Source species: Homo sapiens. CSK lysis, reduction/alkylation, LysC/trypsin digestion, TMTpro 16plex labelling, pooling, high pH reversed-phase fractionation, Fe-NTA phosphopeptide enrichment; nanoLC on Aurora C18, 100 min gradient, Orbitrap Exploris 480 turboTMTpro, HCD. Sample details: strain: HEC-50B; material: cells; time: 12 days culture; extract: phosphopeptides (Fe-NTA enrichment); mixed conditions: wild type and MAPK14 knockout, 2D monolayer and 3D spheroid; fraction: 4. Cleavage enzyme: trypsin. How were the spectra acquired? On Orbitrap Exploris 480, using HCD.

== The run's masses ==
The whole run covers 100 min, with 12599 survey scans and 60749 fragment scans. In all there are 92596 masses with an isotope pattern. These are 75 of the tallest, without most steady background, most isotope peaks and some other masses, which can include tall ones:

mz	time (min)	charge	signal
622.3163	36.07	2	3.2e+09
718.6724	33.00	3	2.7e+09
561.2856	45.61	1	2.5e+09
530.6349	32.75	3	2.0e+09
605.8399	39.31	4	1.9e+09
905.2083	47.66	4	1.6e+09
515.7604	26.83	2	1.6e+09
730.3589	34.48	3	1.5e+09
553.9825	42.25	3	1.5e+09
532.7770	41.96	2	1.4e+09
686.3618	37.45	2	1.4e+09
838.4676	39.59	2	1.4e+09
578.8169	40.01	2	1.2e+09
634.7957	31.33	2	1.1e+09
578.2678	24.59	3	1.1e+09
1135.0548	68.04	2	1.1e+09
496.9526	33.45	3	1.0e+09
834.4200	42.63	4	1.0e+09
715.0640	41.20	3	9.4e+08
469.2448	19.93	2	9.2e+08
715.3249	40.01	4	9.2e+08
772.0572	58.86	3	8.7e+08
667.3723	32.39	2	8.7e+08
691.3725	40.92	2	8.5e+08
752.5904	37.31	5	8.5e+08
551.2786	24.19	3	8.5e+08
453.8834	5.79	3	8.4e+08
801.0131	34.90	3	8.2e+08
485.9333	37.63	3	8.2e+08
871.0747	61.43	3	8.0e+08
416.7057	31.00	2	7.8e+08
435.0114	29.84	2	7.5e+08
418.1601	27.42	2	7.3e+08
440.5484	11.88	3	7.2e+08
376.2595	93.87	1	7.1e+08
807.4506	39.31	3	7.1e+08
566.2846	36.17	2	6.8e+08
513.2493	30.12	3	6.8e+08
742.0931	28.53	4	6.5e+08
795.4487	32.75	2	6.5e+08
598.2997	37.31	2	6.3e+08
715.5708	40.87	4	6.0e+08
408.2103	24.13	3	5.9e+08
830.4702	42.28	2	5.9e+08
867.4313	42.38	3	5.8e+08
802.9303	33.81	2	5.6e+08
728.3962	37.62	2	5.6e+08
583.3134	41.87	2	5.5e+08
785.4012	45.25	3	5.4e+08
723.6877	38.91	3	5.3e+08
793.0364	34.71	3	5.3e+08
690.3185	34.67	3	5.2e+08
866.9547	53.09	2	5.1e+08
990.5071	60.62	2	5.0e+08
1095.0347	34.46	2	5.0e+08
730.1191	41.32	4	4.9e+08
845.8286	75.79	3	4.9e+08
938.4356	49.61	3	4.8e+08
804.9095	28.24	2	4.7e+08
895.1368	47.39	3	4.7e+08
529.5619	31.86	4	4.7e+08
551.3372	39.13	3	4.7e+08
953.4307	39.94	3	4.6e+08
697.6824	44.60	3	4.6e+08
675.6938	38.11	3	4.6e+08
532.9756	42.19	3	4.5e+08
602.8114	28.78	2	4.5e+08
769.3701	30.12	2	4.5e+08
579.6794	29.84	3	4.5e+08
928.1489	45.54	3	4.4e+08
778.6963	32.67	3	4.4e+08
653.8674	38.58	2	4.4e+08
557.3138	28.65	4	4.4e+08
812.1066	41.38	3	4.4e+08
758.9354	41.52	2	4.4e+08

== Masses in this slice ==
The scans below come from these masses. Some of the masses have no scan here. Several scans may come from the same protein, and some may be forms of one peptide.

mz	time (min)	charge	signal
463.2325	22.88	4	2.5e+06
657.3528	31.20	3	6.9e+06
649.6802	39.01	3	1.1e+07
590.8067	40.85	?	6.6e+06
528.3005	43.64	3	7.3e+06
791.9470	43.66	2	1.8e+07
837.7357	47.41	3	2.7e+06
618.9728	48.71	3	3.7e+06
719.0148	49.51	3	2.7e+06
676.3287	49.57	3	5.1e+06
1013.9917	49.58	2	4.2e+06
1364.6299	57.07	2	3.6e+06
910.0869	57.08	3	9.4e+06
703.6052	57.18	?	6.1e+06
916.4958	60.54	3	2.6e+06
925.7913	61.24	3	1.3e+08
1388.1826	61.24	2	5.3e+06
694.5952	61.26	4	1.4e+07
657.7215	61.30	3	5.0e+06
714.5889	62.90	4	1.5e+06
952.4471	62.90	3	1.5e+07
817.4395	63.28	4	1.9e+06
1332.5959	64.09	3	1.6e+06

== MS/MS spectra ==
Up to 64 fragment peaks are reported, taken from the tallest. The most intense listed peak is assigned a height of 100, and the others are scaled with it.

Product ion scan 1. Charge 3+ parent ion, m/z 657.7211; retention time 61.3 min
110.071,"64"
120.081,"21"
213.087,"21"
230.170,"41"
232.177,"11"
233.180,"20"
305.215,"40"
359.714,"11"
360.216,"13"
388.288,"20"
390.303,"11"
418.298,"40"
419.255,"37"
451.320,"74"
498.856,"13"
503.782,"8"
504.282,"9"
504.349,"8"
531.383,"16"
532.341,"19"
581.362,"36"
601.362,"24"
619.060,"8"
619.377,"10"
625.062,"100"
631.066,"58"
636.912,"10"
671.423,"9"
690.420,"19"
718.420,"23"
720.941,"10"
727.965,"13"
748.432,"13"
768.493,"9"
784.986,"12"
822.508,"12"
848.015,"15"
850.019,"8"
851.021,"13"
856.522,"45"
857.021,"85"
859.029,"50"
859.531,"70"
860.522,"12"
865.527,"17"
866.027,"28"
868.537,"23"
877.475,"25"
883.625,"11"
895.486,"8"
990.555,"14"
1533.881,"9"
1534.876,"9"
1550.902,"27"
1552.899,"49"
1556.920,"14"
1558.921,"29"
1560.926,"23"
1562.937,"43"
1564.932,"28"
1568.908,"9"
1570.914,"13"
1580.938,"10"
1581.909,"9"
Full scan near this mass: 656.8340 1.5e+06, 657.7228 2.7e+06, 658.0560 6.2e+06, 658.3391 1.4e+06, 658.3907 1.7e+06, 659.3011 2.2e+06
Labelled peaks:
- 451.320: y1 +K[TMTpro]
- 883.625: y2 +K[TMTpro]
- 498.856: y3(2+) +I
- 636.912: y5(2+) +FE
- 1552.899: y7 +LS[Phospho]
- 419.255: b1 +[TMTpro]-N
- 532.341: b2 +L
- 671.423: y6-98(2+)
- 1534.876: y7-18
- 727.965: y7-98(2+)
- 601.362: b3-98
- 748.432: b4-98
- 877.475: b5-98
- 990.555: b6-98
- 504.349: a2
- 625.062: p-98(3+)
- 822.508: int FEIK[TMTpro]
- 120.081: immonium F
- 305.215: cleaved tag
Assignment: [TMTpro]-NLS[Phospho]FEIK[TMTpro]K[TMTpro] (prob. 99%)
From: Tyrosine-protein phosphatase non-receptor type 12 (PTPN12, Q05209)

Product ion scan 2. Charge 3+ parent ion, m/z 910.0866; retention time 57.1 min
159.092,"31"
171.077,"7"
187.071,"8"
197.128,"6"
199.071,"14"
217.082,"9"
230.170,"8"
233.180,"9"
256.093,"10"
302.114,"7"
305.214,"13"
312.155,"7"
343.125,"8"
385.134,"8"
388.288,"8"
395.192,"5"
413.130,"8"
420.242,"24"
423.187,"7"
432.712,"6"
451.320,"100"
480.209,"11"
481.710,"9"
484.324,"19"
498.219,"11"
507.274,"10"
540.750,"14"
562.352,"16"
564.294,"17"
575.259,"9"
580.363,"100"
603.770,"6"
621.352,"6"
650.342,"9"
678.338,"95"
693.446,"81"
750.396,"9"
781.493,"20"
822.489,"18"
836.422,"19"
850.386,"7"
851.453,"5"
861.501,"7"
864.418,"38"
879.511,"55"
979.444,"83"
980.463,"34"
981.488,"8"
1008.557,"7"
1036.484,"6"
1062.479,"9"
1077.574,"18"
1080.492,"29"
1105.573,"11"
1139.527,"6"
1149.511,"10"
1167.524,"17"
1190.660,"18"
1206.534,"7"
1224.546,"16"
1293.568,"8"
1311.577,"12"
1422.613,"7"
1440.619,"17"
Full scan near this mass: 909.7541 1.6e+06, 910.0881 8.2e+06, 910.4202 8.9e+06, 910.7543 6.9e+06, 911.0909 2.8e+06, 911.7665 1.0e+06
Labelled peaks:
- 451.320: y1 +K[TMTpro]
- 580.363: y2 +E
- 693.446: y3 +L
- 822.489: y4 +E
- 879.511: y5 +G
- 1008.557: y6 +E
- 420.242: b1 +[TMTpro]-D
- 507.274: b2 +S
- 564.294: b3 +G
- 678.338: b4 +N
- 864.418: b5 +W
- 979.444: b6 +D
- 1080.492: b7 +T
- 1167.524: b8 +S
- 1224.546: b9 +G
- 1311.577: b10 +S
- 1440.619: b11 +E
- 562.352: y2-18
- 861.501: y5-18
- 1077.574: y7-98
- 1190.660: y8-98
- 1062.479: b7-18
- 1149.511: b8-18
- 1206.534: b9-18
- 1293.568: b10-18
- 1422.613: b11-18
- 650.342: a4
- 836.422: a5
- 1139.527: a8
- 187.071: int EG
- 199.071: int DT-18
- 217.082: int DT
- 302.114: int WD
- 159.092: immonium W
- 305.214: cleaved tag
Assignment: [TMTpro]-DSGNWDTSGSELS[Phospho]EGELEK[TMTpro] (prob. 99%)
From: Pre-mRNA-processing factor 40 homolog A (PRPF40A, O75400)

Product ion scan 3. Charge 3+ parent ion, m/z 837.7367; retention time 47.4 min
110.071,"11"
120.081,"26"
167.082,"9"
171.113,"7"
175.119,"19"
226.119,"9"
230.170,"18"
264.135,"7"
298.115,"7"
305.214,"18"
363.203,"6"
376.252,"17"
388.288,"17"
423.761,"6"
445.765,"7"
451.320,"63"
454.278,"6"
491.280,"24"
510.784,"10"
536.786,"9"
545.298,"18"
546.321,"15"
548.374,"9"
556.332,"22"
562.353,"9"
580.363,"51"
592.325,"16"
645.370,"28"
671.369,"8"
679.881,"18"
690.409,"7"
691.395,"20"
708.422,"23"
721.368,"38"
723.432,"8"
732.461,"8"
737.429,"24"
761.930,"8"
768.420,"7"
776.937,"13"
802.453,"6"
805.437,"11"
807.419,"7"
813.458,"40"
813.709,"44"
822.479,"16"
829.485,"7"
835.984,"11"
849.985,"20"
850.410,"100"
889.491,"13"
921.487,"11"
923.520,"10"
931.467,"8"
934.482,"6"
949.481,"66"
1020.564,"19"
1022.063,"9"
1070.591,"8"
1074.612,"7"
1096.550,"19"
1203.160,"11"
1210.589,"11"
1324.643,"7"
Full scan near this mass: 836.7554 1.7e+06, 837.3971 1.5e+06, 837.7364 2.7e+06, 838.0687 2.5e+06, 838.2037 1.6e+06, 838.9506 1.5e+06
Labelled peaks:
- 451.320: y1 +K[TMTpro]
- 580.363: y2 +E
- 708.422: y3 +Q
- 923.520: y5 +TN
- 1020.564: y6 +P
- 510.784: y6(2+)
- 376.252: b1 +[TMTpro]-A
- 491.280: b2 +D
- 592.325: b3 +T
- 721.368: b4 +E
- 850.410: b5 +E
- 949.481: b6 +V
- 1096.550: b7 +F
- 1210.589: b8 +N
- 1324.643: b9 +N
- 562.353: y2-18
- 690.409: y3-18
- 691.395: y3-17
- 805.437: y4-17
- 545.298: y7-98(2+)
- 931.467: b6-18
- 921.487: a6
- 120.081: immonium F
- 305.214: cleaved tag
Assignment: [TMTpro]-ADTEEVFNNS[Phospho]PTNQEK[TMTpro] (prob. 99%)
From: Probable methyltransferase-like protein 25 (METTL25, Q8N6Q8)

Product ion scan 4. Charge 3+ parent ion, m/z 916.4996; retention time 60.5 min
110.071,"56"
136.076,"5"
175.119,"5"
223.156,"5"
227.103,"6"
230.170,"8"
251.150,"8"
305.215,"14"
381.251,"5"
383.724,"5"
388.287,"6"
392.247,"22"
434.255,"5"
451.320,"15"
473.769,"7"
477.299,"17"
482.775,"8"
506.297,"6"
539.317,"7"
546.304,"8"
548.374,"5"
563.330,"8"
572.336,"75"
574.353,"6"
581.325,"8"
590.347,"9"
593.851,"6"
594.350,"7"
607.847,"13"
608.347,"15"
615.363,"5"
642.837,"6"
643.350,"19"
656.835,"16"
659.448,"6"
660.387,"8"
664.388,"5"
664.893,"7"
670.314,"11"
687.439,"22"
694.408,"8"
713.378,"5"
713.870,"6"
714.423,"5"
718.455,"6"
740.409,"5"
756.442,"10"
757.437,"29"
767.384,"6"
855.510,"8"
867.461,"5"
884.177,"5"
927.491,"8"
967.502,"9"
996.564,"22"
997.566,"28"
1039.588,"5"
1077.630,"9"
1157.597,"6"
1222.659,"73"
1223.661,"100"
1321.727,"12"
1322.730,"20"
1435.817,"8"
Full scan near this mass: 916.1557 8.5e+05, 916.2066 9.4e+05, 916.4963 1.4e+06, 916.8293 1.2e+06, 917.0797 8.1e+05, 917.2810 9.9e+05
Labelled peaks:
- 175.119: y1 +R
- 563.330: y5
- 660.387: y6 +P
- 757.437: y7 +P
- 996.564: y10 +PAA
- 1222.659: y12 +PE
- 1321.727: y13 +V
- 392.247: b1 +[TMTpro]-S
- 670.314: b3 +PT[Phospho]
- 656.835: b9(2+)
- 713.378: b10(2+) +L
- 546.304: y5-17
- 740.409: y7-17
- 572.336: b3-98
- 1077.630: b8-98
- 1157.597: b8-18
- 607.847: b9-98(2+)
- 664.388: b10-98(2+)
- 223.156: int LH-28
- 227.103: int PE
- 251.150: int LH
- 506.297: int PPPTL
- 110.071: immonium H
- 305.215: cleaved tag
- 608.347: b9-98(2+)+i
- 664.893: b10-98(2+)+i
- 997.566: y10+i
- 1223.661: y12+i
- 1322.730: y13+i
Assignment: [TMTpro]-SPT[Phospho]PPPTLHLVPEPAAPPPPPPR picked at isotope +1 (prob. 95%)
From: BRD4-interacting chromatin-remodeling complex-associated protein (BICRA, Q9NZM4)

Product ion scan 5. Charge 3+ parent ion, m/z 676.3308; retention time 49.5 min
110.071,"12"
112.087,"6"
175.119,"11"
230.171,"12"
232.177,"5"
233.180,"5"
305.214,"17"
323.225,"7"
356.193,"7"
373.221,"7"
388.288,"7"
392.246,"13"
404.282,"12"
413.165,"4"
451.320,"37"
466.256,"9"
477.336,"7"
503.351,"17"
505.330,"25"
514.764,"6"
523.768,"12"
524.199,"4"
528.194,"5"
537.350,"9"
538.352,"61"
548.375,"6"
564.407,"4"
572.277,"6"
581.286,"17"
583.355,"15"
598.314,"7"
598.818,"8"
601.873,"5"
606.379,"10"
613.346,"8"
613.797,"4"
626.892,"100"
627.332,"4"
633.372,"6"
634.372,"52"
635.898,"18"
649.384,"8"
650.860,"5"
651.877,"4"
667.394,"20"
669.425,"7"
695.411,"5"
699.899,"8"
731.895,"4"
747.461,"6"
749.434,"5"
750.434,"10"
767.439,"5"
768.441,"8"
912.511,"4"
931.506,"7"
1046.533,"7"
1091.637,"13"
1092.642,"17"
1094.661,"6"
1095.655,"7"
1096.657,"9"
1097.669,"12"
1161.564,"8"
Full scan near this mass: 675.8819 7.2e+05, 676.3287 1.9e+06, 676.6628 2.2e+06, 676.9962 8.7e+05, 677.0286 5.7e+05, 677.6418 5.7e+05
Labelled peaks:
- 451.320: y1 +K[TMTpro]
- 538.352: y2 +S
- 667.394: y3 +E
- 768.441: y4 +T
- 392.246: b1 +[TMTpro]-S
- 505.330: b2 +L
- 634.372: b3 +E
- 747.461: b4 +L
- 649.384: y3-18
- 750.434: y4-18
- 931.506: b6-98
- 1046.533: b7-98
- 1161.564: b8-98
- 477.336: a2
- 606.379: a3
- 305.214: cleaved tag
Assignment: [TMTpro]-SLELS[Phospho]DDDTESK[TMTpro] (prob. 99%)
From: Myosin-10 (MYH10, P35580)

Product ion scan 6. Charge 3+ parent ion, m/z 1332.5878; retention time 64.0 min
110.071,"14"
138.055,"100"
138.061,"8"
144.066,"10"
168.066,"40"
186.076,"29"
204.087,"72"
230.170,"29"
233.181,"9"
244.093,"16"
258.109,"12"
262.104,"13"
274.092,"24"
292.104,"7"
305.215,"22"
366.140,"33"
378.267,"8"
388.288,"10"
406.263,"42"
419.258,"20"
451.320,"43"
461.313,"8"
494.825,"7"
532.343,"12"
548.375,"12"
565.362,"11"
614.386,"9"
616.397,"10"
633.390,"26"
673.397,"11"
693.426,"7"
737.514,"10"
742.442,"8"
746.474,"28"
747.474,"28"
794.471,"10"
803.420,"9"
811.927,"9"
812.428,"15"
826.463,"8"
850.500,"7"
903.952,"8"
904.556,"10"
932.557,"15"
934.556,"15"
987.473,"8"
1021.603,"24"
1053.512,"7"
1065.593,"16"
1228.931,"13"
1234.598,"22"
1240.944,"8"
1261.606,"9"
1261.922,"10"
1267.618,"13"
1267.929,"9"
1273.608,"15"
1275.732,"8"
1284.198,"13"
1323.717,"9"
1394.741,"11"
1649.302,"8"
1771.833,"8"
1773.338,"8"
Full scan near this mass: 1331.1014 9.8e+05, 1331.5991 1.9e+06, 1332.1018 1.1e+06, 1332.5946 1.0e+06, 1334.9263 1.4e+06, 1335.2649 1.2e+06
Labelled peaks:
- 451.320: y1 +K[TMTpro]
- 565.362: y2 +N
- 693.426: y3 +Q
- 794.471: y4 +T
- 1021.603: y7 +GAV
- 811.927: y12(2+)
- 406.263: b1 +[TMTpro]-T
- 616.397: b3 +PL
- 850.500: b5 +SF
- 1065.593: b7 +TN
- 1275.732: b9 +PL
- 803.420: y12-17(2+)
- 903.952: y14-98(2+)
- 378.267: a1
- 244.093: int DGA
- 110.071: immonium H
- 305.215: cleaved tag
- 812.428: y12(2+)+i
Assignment: [TMTpro]-TPLSFTNPLHS[Phospho]DDS[Phospho]DS[Phospho]DERNSDGAVTQNK[TMTpro] (prob. 70%); [TMTpro]-TPLSFTNPLHS[Phospho]DDS[Phospho]DSDERNS[Phospho]DGAVTQNK[TMTpro] (prob. 10%); something else (prob. 20%)
The fragments leave the site open.
From: Tyrosine-protein phosphatase non-receptor type 12 (PTPN12, Q05209)

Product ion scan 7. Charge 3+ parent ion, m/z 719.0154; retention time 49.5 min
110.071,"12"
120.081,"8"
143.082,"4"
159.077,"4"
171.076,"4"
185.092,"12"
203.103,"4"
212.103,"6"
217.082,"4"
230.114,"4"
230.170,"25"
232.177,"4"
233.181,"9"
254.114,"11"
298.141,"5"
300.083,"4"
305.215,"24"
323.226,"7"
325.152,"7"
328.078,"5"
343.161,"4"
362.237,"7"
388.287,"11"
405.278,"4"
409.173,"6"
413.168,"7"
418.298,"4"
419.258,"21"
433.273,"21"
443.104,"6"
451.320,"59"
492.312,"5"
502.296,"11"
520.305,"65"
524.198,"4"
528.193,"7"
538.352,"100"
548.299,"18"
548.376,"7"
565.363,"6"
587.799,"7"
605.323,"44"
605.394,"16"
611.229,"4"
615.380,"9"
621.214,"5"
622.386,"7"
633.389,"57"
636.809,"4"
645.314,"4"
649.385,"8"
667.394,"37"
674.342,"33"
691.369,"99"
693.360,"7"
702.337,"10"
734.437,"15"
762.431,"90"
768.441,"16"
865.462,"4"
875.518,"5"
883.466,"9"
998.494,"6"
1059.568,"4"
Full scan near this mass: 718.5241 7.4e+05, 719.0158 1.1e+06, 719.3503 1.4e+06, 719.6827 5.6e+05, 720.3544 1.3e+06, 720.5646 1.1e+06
Compared with scan 5, this peptide measures about 128.05 Da heavier. Shared peaks include scan 5's y1, y2, y3 and y4. Shifted by that mass: scan 5's b1 to 520.305 (b3 here), b2 to 633.389 (b4 here), b3 to 762.431 (b5 here), b4 to 875.518 (b6 here).
Labelled peaks:
- 451.320: y1 +K[TMTpro]
- 538.352: y2 +S
- 667.394: y3 +E
- 768.441: y4 +T
- 883.466: y5 +D
- 998.494: y6 +D
- 362.237: b1 +[TMTpro]-G
- 433.273: b2 +A
- 520.305: b3 +S
- 633.389: b4 +L
- 762.431: b5 +E
- 875.518: b6 +L
- 649.385: y3-18
- 865.462: y5-18
- 502.296: b3-18
- 615.380: b4-18
- 1059.568: b8-98
- 405.278: a2
- 492.312: a3
- 605.394: a4
- 734.437: a5
- 159.077: int AS
- 217.082: int DT
- 305.215: cleaved tag
Assignment: [TMTpro]-GASLELS[Phospho]DDDTESK[TMTpro] (prob. 99%)
From: Myosin-10 (MYH10, P35580)

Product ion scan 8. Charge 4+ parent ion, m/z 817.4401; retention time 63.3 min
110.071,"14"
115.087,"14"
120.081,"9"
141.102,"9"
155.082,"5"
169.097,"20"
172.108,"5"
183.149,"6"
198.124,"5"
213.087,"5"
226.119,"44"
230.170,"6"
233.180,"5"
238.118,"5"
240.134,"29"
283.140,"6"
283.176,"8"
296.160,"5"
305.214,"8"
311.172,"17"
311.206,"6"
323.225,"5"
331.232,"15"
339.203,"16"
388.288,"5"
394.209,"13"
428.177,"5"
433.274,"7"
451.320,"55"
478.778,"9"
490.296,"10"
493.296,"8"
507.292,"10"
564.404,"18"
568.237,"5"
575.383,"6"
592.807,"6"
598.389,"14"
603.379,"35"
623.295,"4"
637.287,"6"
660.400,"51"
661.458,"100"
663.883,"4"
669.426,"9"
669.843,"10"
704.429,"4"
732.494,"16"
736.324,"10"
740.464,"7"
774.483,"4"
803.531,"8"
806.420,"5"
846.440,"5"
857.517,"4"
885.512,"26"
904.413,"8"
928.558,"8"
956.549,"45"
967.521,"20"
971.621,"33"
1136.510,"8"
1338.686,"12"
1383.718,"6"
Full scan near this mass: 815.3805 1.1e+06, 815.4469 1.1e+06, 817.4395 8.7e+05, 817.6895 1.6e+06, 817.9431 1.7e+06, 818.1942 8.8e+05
Labelled peaks:
- 451.320: y1 +K[TMTpro]
- 564.404: y2 +L
- 661.458: y3 +P
- 331.232: y3(2+)
- 732.494: y4 +A
- 803.531: y5 +A
- 971.621: y7 +PA
- 433.274: b2 +[TMTpro]-GA
- 490.296: b3 +G
- 603.379: b4 +L
- 660.400: b5 +G
- 885.512: b7 +PQ
- 956.549: b8 +A
- 1383.718: b12
- 575.383: a4
- 857.517: a7
- 928.558: a8
- 141.102: int AP-28
- 155.082: int GP
- 169.097: int AP
- 198.124: int PQ-28
- 213.087: int PD
- 226.119: int PQ
- 240.134: int APA
- 283.140: int GPQ
- 311.172: int PAAA
- 339.203: int PQI
- 394.209: int PQAP
- 428.177: int PDSQ
- 507.292: int PAPQI
- 305.214: cleaved tag
Assignment: [TMTpro]-GAGLGPQAPDSQAS[Phospho]PAPAPQIPAAAPLK[TMTpro] (prob. 85%); something else (prob. 15%)
From: BRD4-interacting chromatin-remodeling complex-associated protein (BICRA, Q9NZM4)

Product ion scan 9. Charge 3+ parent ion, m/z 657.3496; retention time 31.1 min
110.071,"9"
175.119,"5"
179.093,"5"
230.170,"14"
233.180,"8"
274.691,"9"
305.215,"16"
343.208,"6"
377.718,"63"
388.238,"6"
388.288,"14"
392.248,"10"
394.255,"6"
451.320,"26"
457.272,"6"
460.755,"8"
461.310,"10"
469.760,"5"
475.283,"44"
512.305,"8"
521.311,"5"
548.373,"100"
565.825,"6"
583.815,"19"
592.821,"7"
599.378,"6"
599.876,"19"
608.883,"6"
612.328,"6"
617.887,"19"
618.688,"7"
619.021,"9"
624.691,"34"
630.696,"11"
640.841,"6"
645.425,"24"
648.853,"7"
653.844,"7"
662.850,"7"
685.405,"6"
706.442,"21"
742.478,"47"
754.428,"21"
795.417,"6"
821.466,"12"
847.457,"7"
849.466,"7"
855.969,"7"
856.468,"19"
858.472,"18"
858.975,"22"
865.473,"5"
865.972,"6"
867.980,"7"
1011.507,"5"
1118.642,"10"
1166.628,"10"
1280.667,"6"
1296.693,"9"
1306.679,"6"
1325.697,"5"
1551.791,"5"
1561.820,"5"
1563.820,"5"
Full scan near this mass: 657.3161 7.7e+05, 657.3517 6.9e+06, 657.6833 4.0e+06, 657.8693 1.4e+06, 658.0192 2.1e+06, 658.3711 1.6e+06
Labelled peaks:
- 451.320: y1 +K[TMTpro]
- 548.373: y2 +P
- 274.691: y2(2+)
- 706.442: y4 +GT
- 821.466: y5 +D
- 1118.642: y8 +PSI
- 461.310: b1 +[TMTpro]-R
- 685.405: b3 +SH
- 343.208: b3(2+)
- 754.428: b4-98
- 377.718: b4-98(2+)
- 469.760: b6-98(2+)
- 1166.628: b8-98
- 583.815: b8-98(2+)
- 612.328: b9-98(2+)
- 662.850: b10-98(2+)
- 624.691: p-98(3+)
- 110.071: immonium H
- 305.215: cleaved tag
Assignment: [TMTpro]-RSHS[Phospho]PSIDGTPK[TMTpro] (prob. 99%)
From: Poly(A) polymerase gamma (PAPOLG, Q9BWT3)

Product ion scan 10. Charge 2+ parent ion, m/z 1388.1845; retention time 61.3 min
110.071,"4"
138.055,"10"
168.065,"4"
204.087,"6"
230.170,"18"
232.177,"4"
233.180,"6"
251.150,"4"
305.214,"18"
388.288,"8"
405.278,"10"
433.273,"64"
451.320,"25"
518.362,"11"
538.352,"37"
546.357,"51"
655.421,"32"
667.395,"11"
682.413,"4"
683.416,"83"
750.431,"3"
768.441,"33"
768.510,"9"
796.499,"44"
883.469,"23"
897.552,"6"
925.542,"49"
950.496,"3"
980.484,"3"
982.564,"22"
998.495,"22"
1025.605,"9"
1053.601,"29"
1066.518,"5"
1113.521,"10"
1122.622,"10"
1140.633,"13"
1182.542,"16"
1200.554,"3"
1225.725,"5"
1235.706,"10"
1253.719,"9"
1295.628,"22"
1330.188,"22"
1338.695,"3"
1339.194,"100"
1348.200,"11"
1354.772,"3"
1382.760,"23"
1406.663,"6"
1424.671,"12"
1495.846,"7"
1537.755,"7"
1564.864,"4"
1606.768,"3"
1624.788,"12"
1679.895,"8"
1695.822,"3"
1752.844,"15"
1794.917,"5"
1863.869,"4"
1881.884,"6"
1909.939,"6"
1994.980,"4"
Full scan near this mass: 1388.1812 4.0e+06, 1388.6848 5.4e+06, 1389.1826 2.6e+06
Relative to scan 7, this peptide measures about 620.33 Da heavier. The peaks in common include scan 7's y1, y2, y3, y4, y5 and y6. Moved by the same mass: scan 7's b1 to 982.564 (b6 here), b2 to 1053.601 (b7 here), b3 to 1140.633 (b8 here), b4 to 1253.719 (b9 here), b5 to 1382.760 (b10 here).
Labelled peaks:
- 451.320: y1 +K[TMTpro]
- 538.352: y2 +S
- 667.395: y3 +E
- 768.441: y4 +T
- 883.469: y5 +D
- 998.495: y6 +D
- 1113.521: y7 +D
- 433.273: b1 +[TMTpro]-Q
- 546.357: b2 +L
- 683.416: b3 +H
- 796.499: b4 +L
- 925.542: b5 +E
- 982.564: b6 +G
- 1053.601: b7 +A
- 1140.633: b8 +S
- 1253.719: b9 +L
- 1382.760: b10 +E
- 1495.846: b11 +L
- 750.431: y4-18
- 980.484: y6-18
- 1182.542: y8-98
- 1295.628: y9-98
- 1424.671: y10-98
- 1537.755: y11-98
- 1624.788: y12-98
- 1695.822: y13-98
- 1752.844: y14-98
- 1881.884: y15-98
- 1994.980: y16-98
- 1066.518: y17-98(2+)
- 1122.622: b8-18
- 1235.706: b9-18
- 1564.864: b12-98
- 1679.895: b13-98
- 1794.917: b14-98
- 1909.939: b15-98
- 405.278: a1
- 518.362: a2
- 655.421: a3
- 768.510: a4
- 897.552: a5
- 1025.605: a7
- 1225.725: a9
- 1354.772: a10
- 1339.194: p-98(2+)
- 251.150: int LH
- 110.071: immonium H
- 305.214: cleaved tag
Assignment: [TMTpro]-QLHLEGASLELS[Phospho]DDDTESK[TMTpro] (prob. 99%)
From: Myosin-10 (MYH10, P35580)

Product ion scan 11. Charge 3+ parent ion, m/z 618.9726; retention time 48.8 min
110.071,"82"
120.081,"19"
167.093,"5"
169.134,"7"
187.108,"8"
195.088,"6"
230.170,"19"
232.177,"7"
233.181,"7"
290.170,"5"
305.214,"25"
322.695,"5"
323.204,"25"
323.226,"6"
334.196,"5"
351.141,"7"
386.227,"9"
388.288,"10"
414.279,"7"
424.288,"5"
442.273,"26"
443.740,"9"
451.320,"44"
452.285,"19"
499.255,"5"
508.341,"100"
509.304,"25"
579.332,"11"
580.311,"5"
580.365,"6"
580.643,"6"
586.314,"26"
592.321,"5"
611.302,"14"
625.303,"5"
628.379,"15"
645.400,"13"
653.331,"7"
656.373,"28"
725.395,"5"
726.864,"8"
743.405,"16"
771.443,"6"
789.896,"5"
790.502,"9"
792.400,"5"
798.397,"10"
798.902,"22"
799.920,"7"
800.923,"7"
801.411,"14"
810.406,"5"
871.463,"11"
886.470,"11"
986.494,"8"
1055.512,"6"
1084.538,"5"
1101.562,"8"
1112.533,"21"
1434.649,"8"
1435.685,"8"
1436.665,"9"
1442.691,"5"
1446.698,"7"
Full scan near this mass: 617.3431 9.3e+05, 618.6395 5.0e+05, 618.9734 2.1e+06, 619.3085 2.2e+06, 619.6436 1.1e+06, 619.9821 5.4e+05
Labelled peaks:
- 451.320: y1 +K[TMTpro]
- 508.341: y2 +G
- 645.400: y3 +H
- 323.204: y3(2+)
- 452.285: b1 +[TMTpro]-F
- 509.304: b2 +G
- 656.373: b3 +F
- 743.405: b4 +S
- 871.463: b5 +Q
- 986.494: b6 +D
- 771.443: y5-98
- 386.227: y5-98(2+)
- 886.470: y6-98
- 443.740: y6-98(2+)
- 1101.562: y8-98
- 653.331: y10-98(2+)
- 725.395: b4-18
- 1055.512: b7-98
- 1112.533: b8-98
- 625.303: b9-98(2+)
- 424.288: a1
- 628.379: a3
- 586.314: p-98(3+)
- 167.093: int GH-28
- 195.088: int GH
- 110.071: immonium H
- 120.081: immonium F
- 305.214: cleaved tag
Assignment: [TMTpro]-FGFSQDS[Phospho]GHGK[TMTpro] (prob. 99%)
From: Leucine zipper putative tumor suppressor 1 (LZTS1, Q9Y250)

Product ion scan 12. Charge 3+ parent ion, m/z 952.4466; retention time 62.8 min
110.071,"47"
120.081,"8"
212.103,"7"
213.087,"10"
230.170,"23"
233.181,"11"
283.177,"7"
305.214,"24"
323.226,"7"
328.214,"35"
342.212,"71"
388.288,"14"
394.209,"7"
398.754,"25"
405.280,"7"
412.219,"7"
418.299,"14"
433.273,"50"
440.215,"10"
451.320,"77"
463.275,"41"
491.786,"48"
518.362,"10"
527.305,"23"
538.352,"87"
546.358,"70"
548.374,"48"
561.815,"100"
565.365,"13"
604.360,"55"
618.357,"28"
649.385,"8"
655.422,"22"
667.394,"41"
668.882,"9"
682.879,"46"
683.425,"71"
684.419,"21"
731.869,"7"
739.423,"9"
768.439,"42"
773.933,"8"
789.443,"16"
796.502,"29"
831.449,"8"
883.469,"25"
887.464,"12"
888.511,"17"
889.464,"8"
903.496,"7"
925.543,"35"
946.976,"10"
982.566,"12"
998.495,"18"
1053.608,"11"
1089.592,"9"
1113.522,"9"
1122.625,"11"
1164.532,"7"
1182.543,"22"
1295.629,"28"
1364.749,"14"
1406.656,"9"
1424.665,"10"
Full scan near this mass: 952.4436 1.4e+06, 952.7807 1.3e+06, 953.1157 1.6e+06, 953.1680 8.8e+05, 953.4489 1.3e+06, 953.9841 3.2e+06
Compared with scan 10, this peptide measures about 79.96 Da heavier. Recurring here: scan 10's b7, y1, y2, y3, y4, y5, y6 and y7.
Labelled peaks:
- 451.320: y1 +K[TMTpro]
- 538.352: y2 +S
- 667.394: y3 +E
- 768.439: y4 +T
- 883.469: y5 +D
- 998.495: y6 +D
- 1113.522: y7 +D
- 433.273: b1 +[TMTpro]-Q
- 546.358: b2 +L
- 342.212: b3(2+) +H
- 796.502: b4 +L
- 398.754: b4(2+)
- 925.543: b5 +E
- 463.275: b5(2+)
- 982.566: b6 +G
- 491.786: b6(2+)
- 1053.608: b7 +A
- 527.305: b7(2+)
- 731.869: b10(2+) +S[Phospho]LE
- 649.385: y3-18
- 1182.543: y8-98
- 1295.629: y9-98
- 1424.665: y10-98
- 1122.625: b8-98
- 561.815: b8-98(2+)
- 618.357: b9-98(2+)
- 1364.749: b10-98
- 682.879: b10-98(2+)
- 739.423: b11-98(2+)
- 405.280: a1
- 518.362: a2
- 655.422: a3
- 110.071: immonium H
- 305.214: cleaved tag
Assignment: [TMTpro]-QLHLEGAS[Phospho]LELS[Phospho]DDDTESK[TMTpro] (prob. 99%)
From: Myosin-10 (MYH10, P35580)

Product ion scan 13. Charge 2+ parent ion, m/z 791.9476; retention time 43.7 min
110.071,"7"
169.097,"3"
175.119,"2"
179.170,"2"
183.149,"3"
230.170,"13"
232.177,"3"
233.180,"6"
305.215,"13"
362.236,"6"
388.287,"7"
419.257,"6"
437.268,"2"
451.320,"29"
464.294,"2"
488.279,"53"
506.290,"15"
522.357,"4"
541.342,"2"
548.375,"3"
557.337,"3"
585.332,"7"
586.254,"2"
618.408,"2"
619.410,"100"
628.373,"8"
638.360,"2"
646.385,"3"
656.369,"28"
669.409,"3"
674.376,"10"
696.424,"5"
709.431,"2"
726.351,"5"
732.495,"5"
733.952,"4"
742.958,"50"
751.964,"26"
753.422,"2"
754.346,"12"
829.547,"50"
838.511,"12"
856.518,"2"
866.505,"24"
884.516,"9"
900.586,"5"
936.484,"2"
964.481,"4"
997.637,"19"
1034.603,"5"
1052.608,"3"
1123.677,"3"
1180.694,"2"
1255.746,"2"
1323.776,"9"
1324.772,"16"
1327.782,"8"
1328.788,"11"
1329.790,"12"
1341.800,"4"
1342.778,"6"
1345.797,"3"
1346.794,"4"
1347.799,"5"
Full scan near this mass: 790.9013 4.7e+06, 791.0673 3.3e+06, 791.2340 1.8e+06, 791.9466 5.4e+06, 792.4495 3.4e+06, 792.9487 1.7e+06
Labelled peaks:
- 451.320: y1 +K[TMTpro]
- 522.357: y2 +A
- 619.410: y3 +P
- 732.495: y4 +L
- 829.547: y5 +P
- 900.586: y6 +A
- 997.637: y7 +P
- 362.236: b1 +[TMTpro]-G
- 419.257: b2 +G
- 586.254: b3 +S[Phospho]
- 754.346: b5 +PA
- 964.481: b7 +PL
- 1123.677: y9-98
- 488.279: b3-98
- 585.332: b4-98
- 656.369: b5-98
- 753.422: b6-98
- 866.505: b7-98
- 1034.603: b9-98
- 726.351: a5
- 936.484: a7
- 742.958: p-98(2+)
- 169.097: int PA
- 305.215: cleaved tag
Assignment: [TMTpro]-GGS[Phospho]PAPLPAK[TMTpro] (prob. 99%)
From: BRD4-interacting chromatin-remodeling complex-associated protein (BICRA, Q9NZM4)

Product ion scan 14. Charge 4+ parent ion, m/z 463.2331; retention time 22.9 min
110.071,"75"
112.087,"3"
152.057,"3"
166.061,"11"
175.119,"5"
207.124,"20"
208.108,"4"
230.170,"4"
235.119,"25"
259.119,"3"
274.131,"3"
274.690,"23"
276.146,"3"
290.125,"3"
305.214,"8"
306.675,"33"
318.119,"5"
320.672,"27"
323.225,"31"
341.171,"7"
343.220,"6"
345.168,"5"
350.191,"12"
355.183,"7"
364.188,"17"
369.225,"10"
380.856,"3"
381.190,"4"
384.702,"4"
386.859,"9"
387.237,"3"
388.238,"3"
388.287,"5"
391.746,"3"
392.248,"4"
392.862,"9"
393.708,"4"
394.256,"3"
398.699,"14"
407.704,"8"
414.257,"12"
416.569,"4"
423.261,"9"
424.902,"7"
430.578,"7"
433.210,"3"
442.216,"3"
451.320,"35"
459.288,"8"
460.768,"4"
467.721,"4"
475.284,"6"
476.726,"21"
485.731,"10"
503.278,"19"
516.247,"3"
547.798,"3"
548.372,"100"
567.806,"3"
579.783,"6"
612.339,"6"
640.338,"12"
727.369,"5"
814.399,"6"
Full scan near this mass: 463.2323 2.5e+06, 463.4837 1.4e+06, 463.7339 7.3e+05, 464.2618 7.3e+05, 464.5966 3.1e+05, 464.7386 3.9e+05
Labelled peaks: -
Assignment: unknown

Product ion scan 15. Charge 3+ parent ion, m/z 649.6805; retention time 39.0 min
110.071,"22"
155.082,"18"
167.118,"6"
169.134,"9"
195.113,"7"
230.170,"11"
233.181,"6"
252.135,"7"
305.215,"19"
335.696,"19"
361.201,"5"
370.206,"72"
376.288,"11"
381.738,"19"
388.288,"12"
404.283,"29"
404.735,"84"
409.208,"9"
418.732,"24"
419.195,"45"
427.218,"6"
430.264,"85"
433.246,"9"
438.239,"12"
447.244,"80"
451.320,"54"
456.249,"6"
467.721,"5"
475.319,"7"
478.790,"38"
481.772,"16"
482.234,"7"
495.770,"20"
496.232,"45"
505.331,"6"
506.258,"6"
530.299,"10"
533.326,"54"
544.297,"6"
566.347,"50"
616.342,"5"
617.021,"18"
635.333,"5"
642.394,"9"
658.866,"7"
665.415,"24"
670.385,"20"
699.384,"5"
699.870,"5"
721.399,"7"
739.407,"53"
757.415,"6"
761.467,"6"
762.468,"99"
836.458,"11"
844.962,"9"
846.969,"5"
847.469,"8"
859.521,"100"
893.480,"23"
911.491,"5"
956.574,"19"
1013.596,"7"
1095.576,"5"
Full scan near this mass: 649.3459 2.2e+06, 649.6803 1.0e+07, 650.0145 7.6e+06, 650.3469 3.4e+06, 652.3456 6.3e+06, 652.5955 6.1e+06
Labelled peaks:
- 451.320: y1 +K[TMTpro]
- 566.347: y2 +D
- 665.415: y3 +V
- 762.468: y4 +P
- 381.738: y4(2+)
- 859.521: y5 +P
- 430.264: y5(2+)
- 956.574: y6 +P
- 478.790: y6(2+)
- 1013.596: y7 +G
- 404.283: b1 +[TMTpro]-V
- 533.326: b2 +E
- 670.385: b3 +H
- 335.696: b3(2+)
- 419.195: b4(2+) +S[Phospho]
- 467.721: b5(2+) +P
- 496.232: b6(2+) +G
- 658.866: y10-98(2+)
- 739.407: b4-98
- 370.206: b4-98(2+)
- 836.458: b5-98
- 418.732: b5-98(2+)
- 893.480: b6-98
- 447.244: b6-98(2+)
- 495.770: b7-98(2+)
- 544.297: b8-98(2+)
- 699.870: b11-98(2+)
- 376.288: a1
- 505.331: a2
- 642.394: a3
- 617.021: p-98(3+)
- 155.082: int PG
- 167.118: int PP-28
- 195.113: int PP
- 252.135: int PGP
- 409.208: int PPVD
- 506.258: int PPPVD
- 110.071: immonium H
- 305.215: cleaved tag
Assignment: [TMTpro]-VEHS[Phospho]PGPPPVDK[TMTpro] (prob. 99%)
From: YY1-associated protein 1 (YY1AP1, Q9H869)

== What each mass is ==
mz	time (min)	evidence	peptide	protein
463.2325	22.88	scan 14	unknown	-
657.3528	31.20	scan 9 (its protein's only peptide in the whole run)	[TMTpro]-RSHS[Phospho]PSIDGTPK[TMTpro]	PAPOLG (rests on one peptide)
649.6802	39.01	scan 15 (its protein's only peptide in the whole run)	[TMTpro]-VEHS[Phospho]PGPPPVDK[TMTpro]	YY1AP1 (rests on one peptide)
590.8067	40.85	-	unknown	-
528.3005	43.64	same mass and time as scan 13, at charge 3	[TMTpro]-GGS[Phospho]PAPLPAK[TMTpro]	BICRA
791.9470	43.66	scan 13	[TMTpro]-GGS[Phospho]PAPLPAK[TMTpro]	BICRA
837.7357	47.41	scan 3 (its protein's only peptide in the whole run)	[TMTpro]-ADTEEVFNNS[Phospho]PTNQEK[TMTpro]	METTL25 (rests on one peptide)
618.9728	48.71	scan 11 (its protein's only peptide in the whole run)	[TMTpro]-FGFSQDS[Phospho]GHGK[TMTpro]	LZTS1 (rests on one peptide)
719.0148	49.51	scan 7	[TMTpro]-GASLELS[Phospho]DDDTESK[TMTpro]	MYH10
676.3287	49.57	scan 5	[TMTpro]-SLELS[Phospho]DDDTESK[TMTpro]	MYH10
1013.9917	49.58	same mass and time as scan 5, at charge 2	[TMTpro]-SLELS[Phospho]DDDTESK[TMTpro]	MYH10
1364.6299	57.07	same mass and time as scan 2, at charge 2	[TMTpro]-DSGNWDTSGSELS[Phospho]EGELEK[TMTpro]	PRPF40A
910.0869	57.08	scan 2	[TMTpro]-DSGNWDTSGSELS[Phospho]EGELEK[TMTpro]	PRPF40A
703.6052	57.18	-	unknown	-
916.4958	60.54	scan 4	[TMTpro]-SPT[Phospho]PPPTLHLVPEPAAPPPPPPR picked at isotope +1	BICRA
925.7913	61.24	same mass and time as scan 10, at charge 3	[TMTpro]-QLHLEGASLELS[Phospho]DDDTESK[TMTpro]	MYH10
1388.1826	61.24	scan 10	[TMTpro]-QLHLEGASLELS[Phospho]DDDTESK[TMTpro]	MYH10
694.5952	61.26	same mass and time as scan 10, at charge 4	[TMTpro]-QLHLEGASLELS[Phospho]DDDTESK[TMTpro]	MYH10
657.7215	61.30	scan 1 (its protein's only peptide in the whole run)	[TMTpro]-NLS[Phospho]FEIK[TMTpro]K[TMTpro]	PTPN12 (rests on one peptide)
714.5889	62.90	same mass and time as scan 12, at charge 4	[TMTpro]-QLHLEGAS[Phospho]LELS[Phospho]DDDTESK[TMTpro]	MYH10
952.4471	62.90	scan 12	[TMTpro]-QLHLEGAS[Phospho]LELS[Phospho]DDDTESK[TMTpro]	MYH10
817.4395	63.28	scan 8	[TMTpro]-GAGLGPQAPDSQAS[Phospho]PAPAPQIPAAAPLK[TMTpro]	BICRA
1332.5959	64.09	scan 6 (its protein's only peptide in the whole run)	[TMTpro]-TPLSFTNPLHS[Phospho]DDS[Phospho]DS[Phospho]DERNSDGAVTQNK[TMTpro] (site uncertain)	PTPN12 (rests on one peptide)

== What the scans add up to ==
- Scans 1 and 6: 2 peptides of Tyrosine-protein phosphatase non-receptor type 12 (PTPN12, Q05209). These scans cover residues 433-440 and 593-621 of its 780 residues.
- Scans 4, 8 and 13: 3 peptides of BRD4-interacting chromatin-remodeling complex-associated protein (BICRA, Q9NZM4). These scans cover residues 742-769, 919-941 and 1411-1420 of its 1560 residues.
- Scans 5, 7, 10 and 12: 3 peptides of Myosin-10 (MYH10, P35580). These scans cover residues 1945-1963 of its 1976 residues.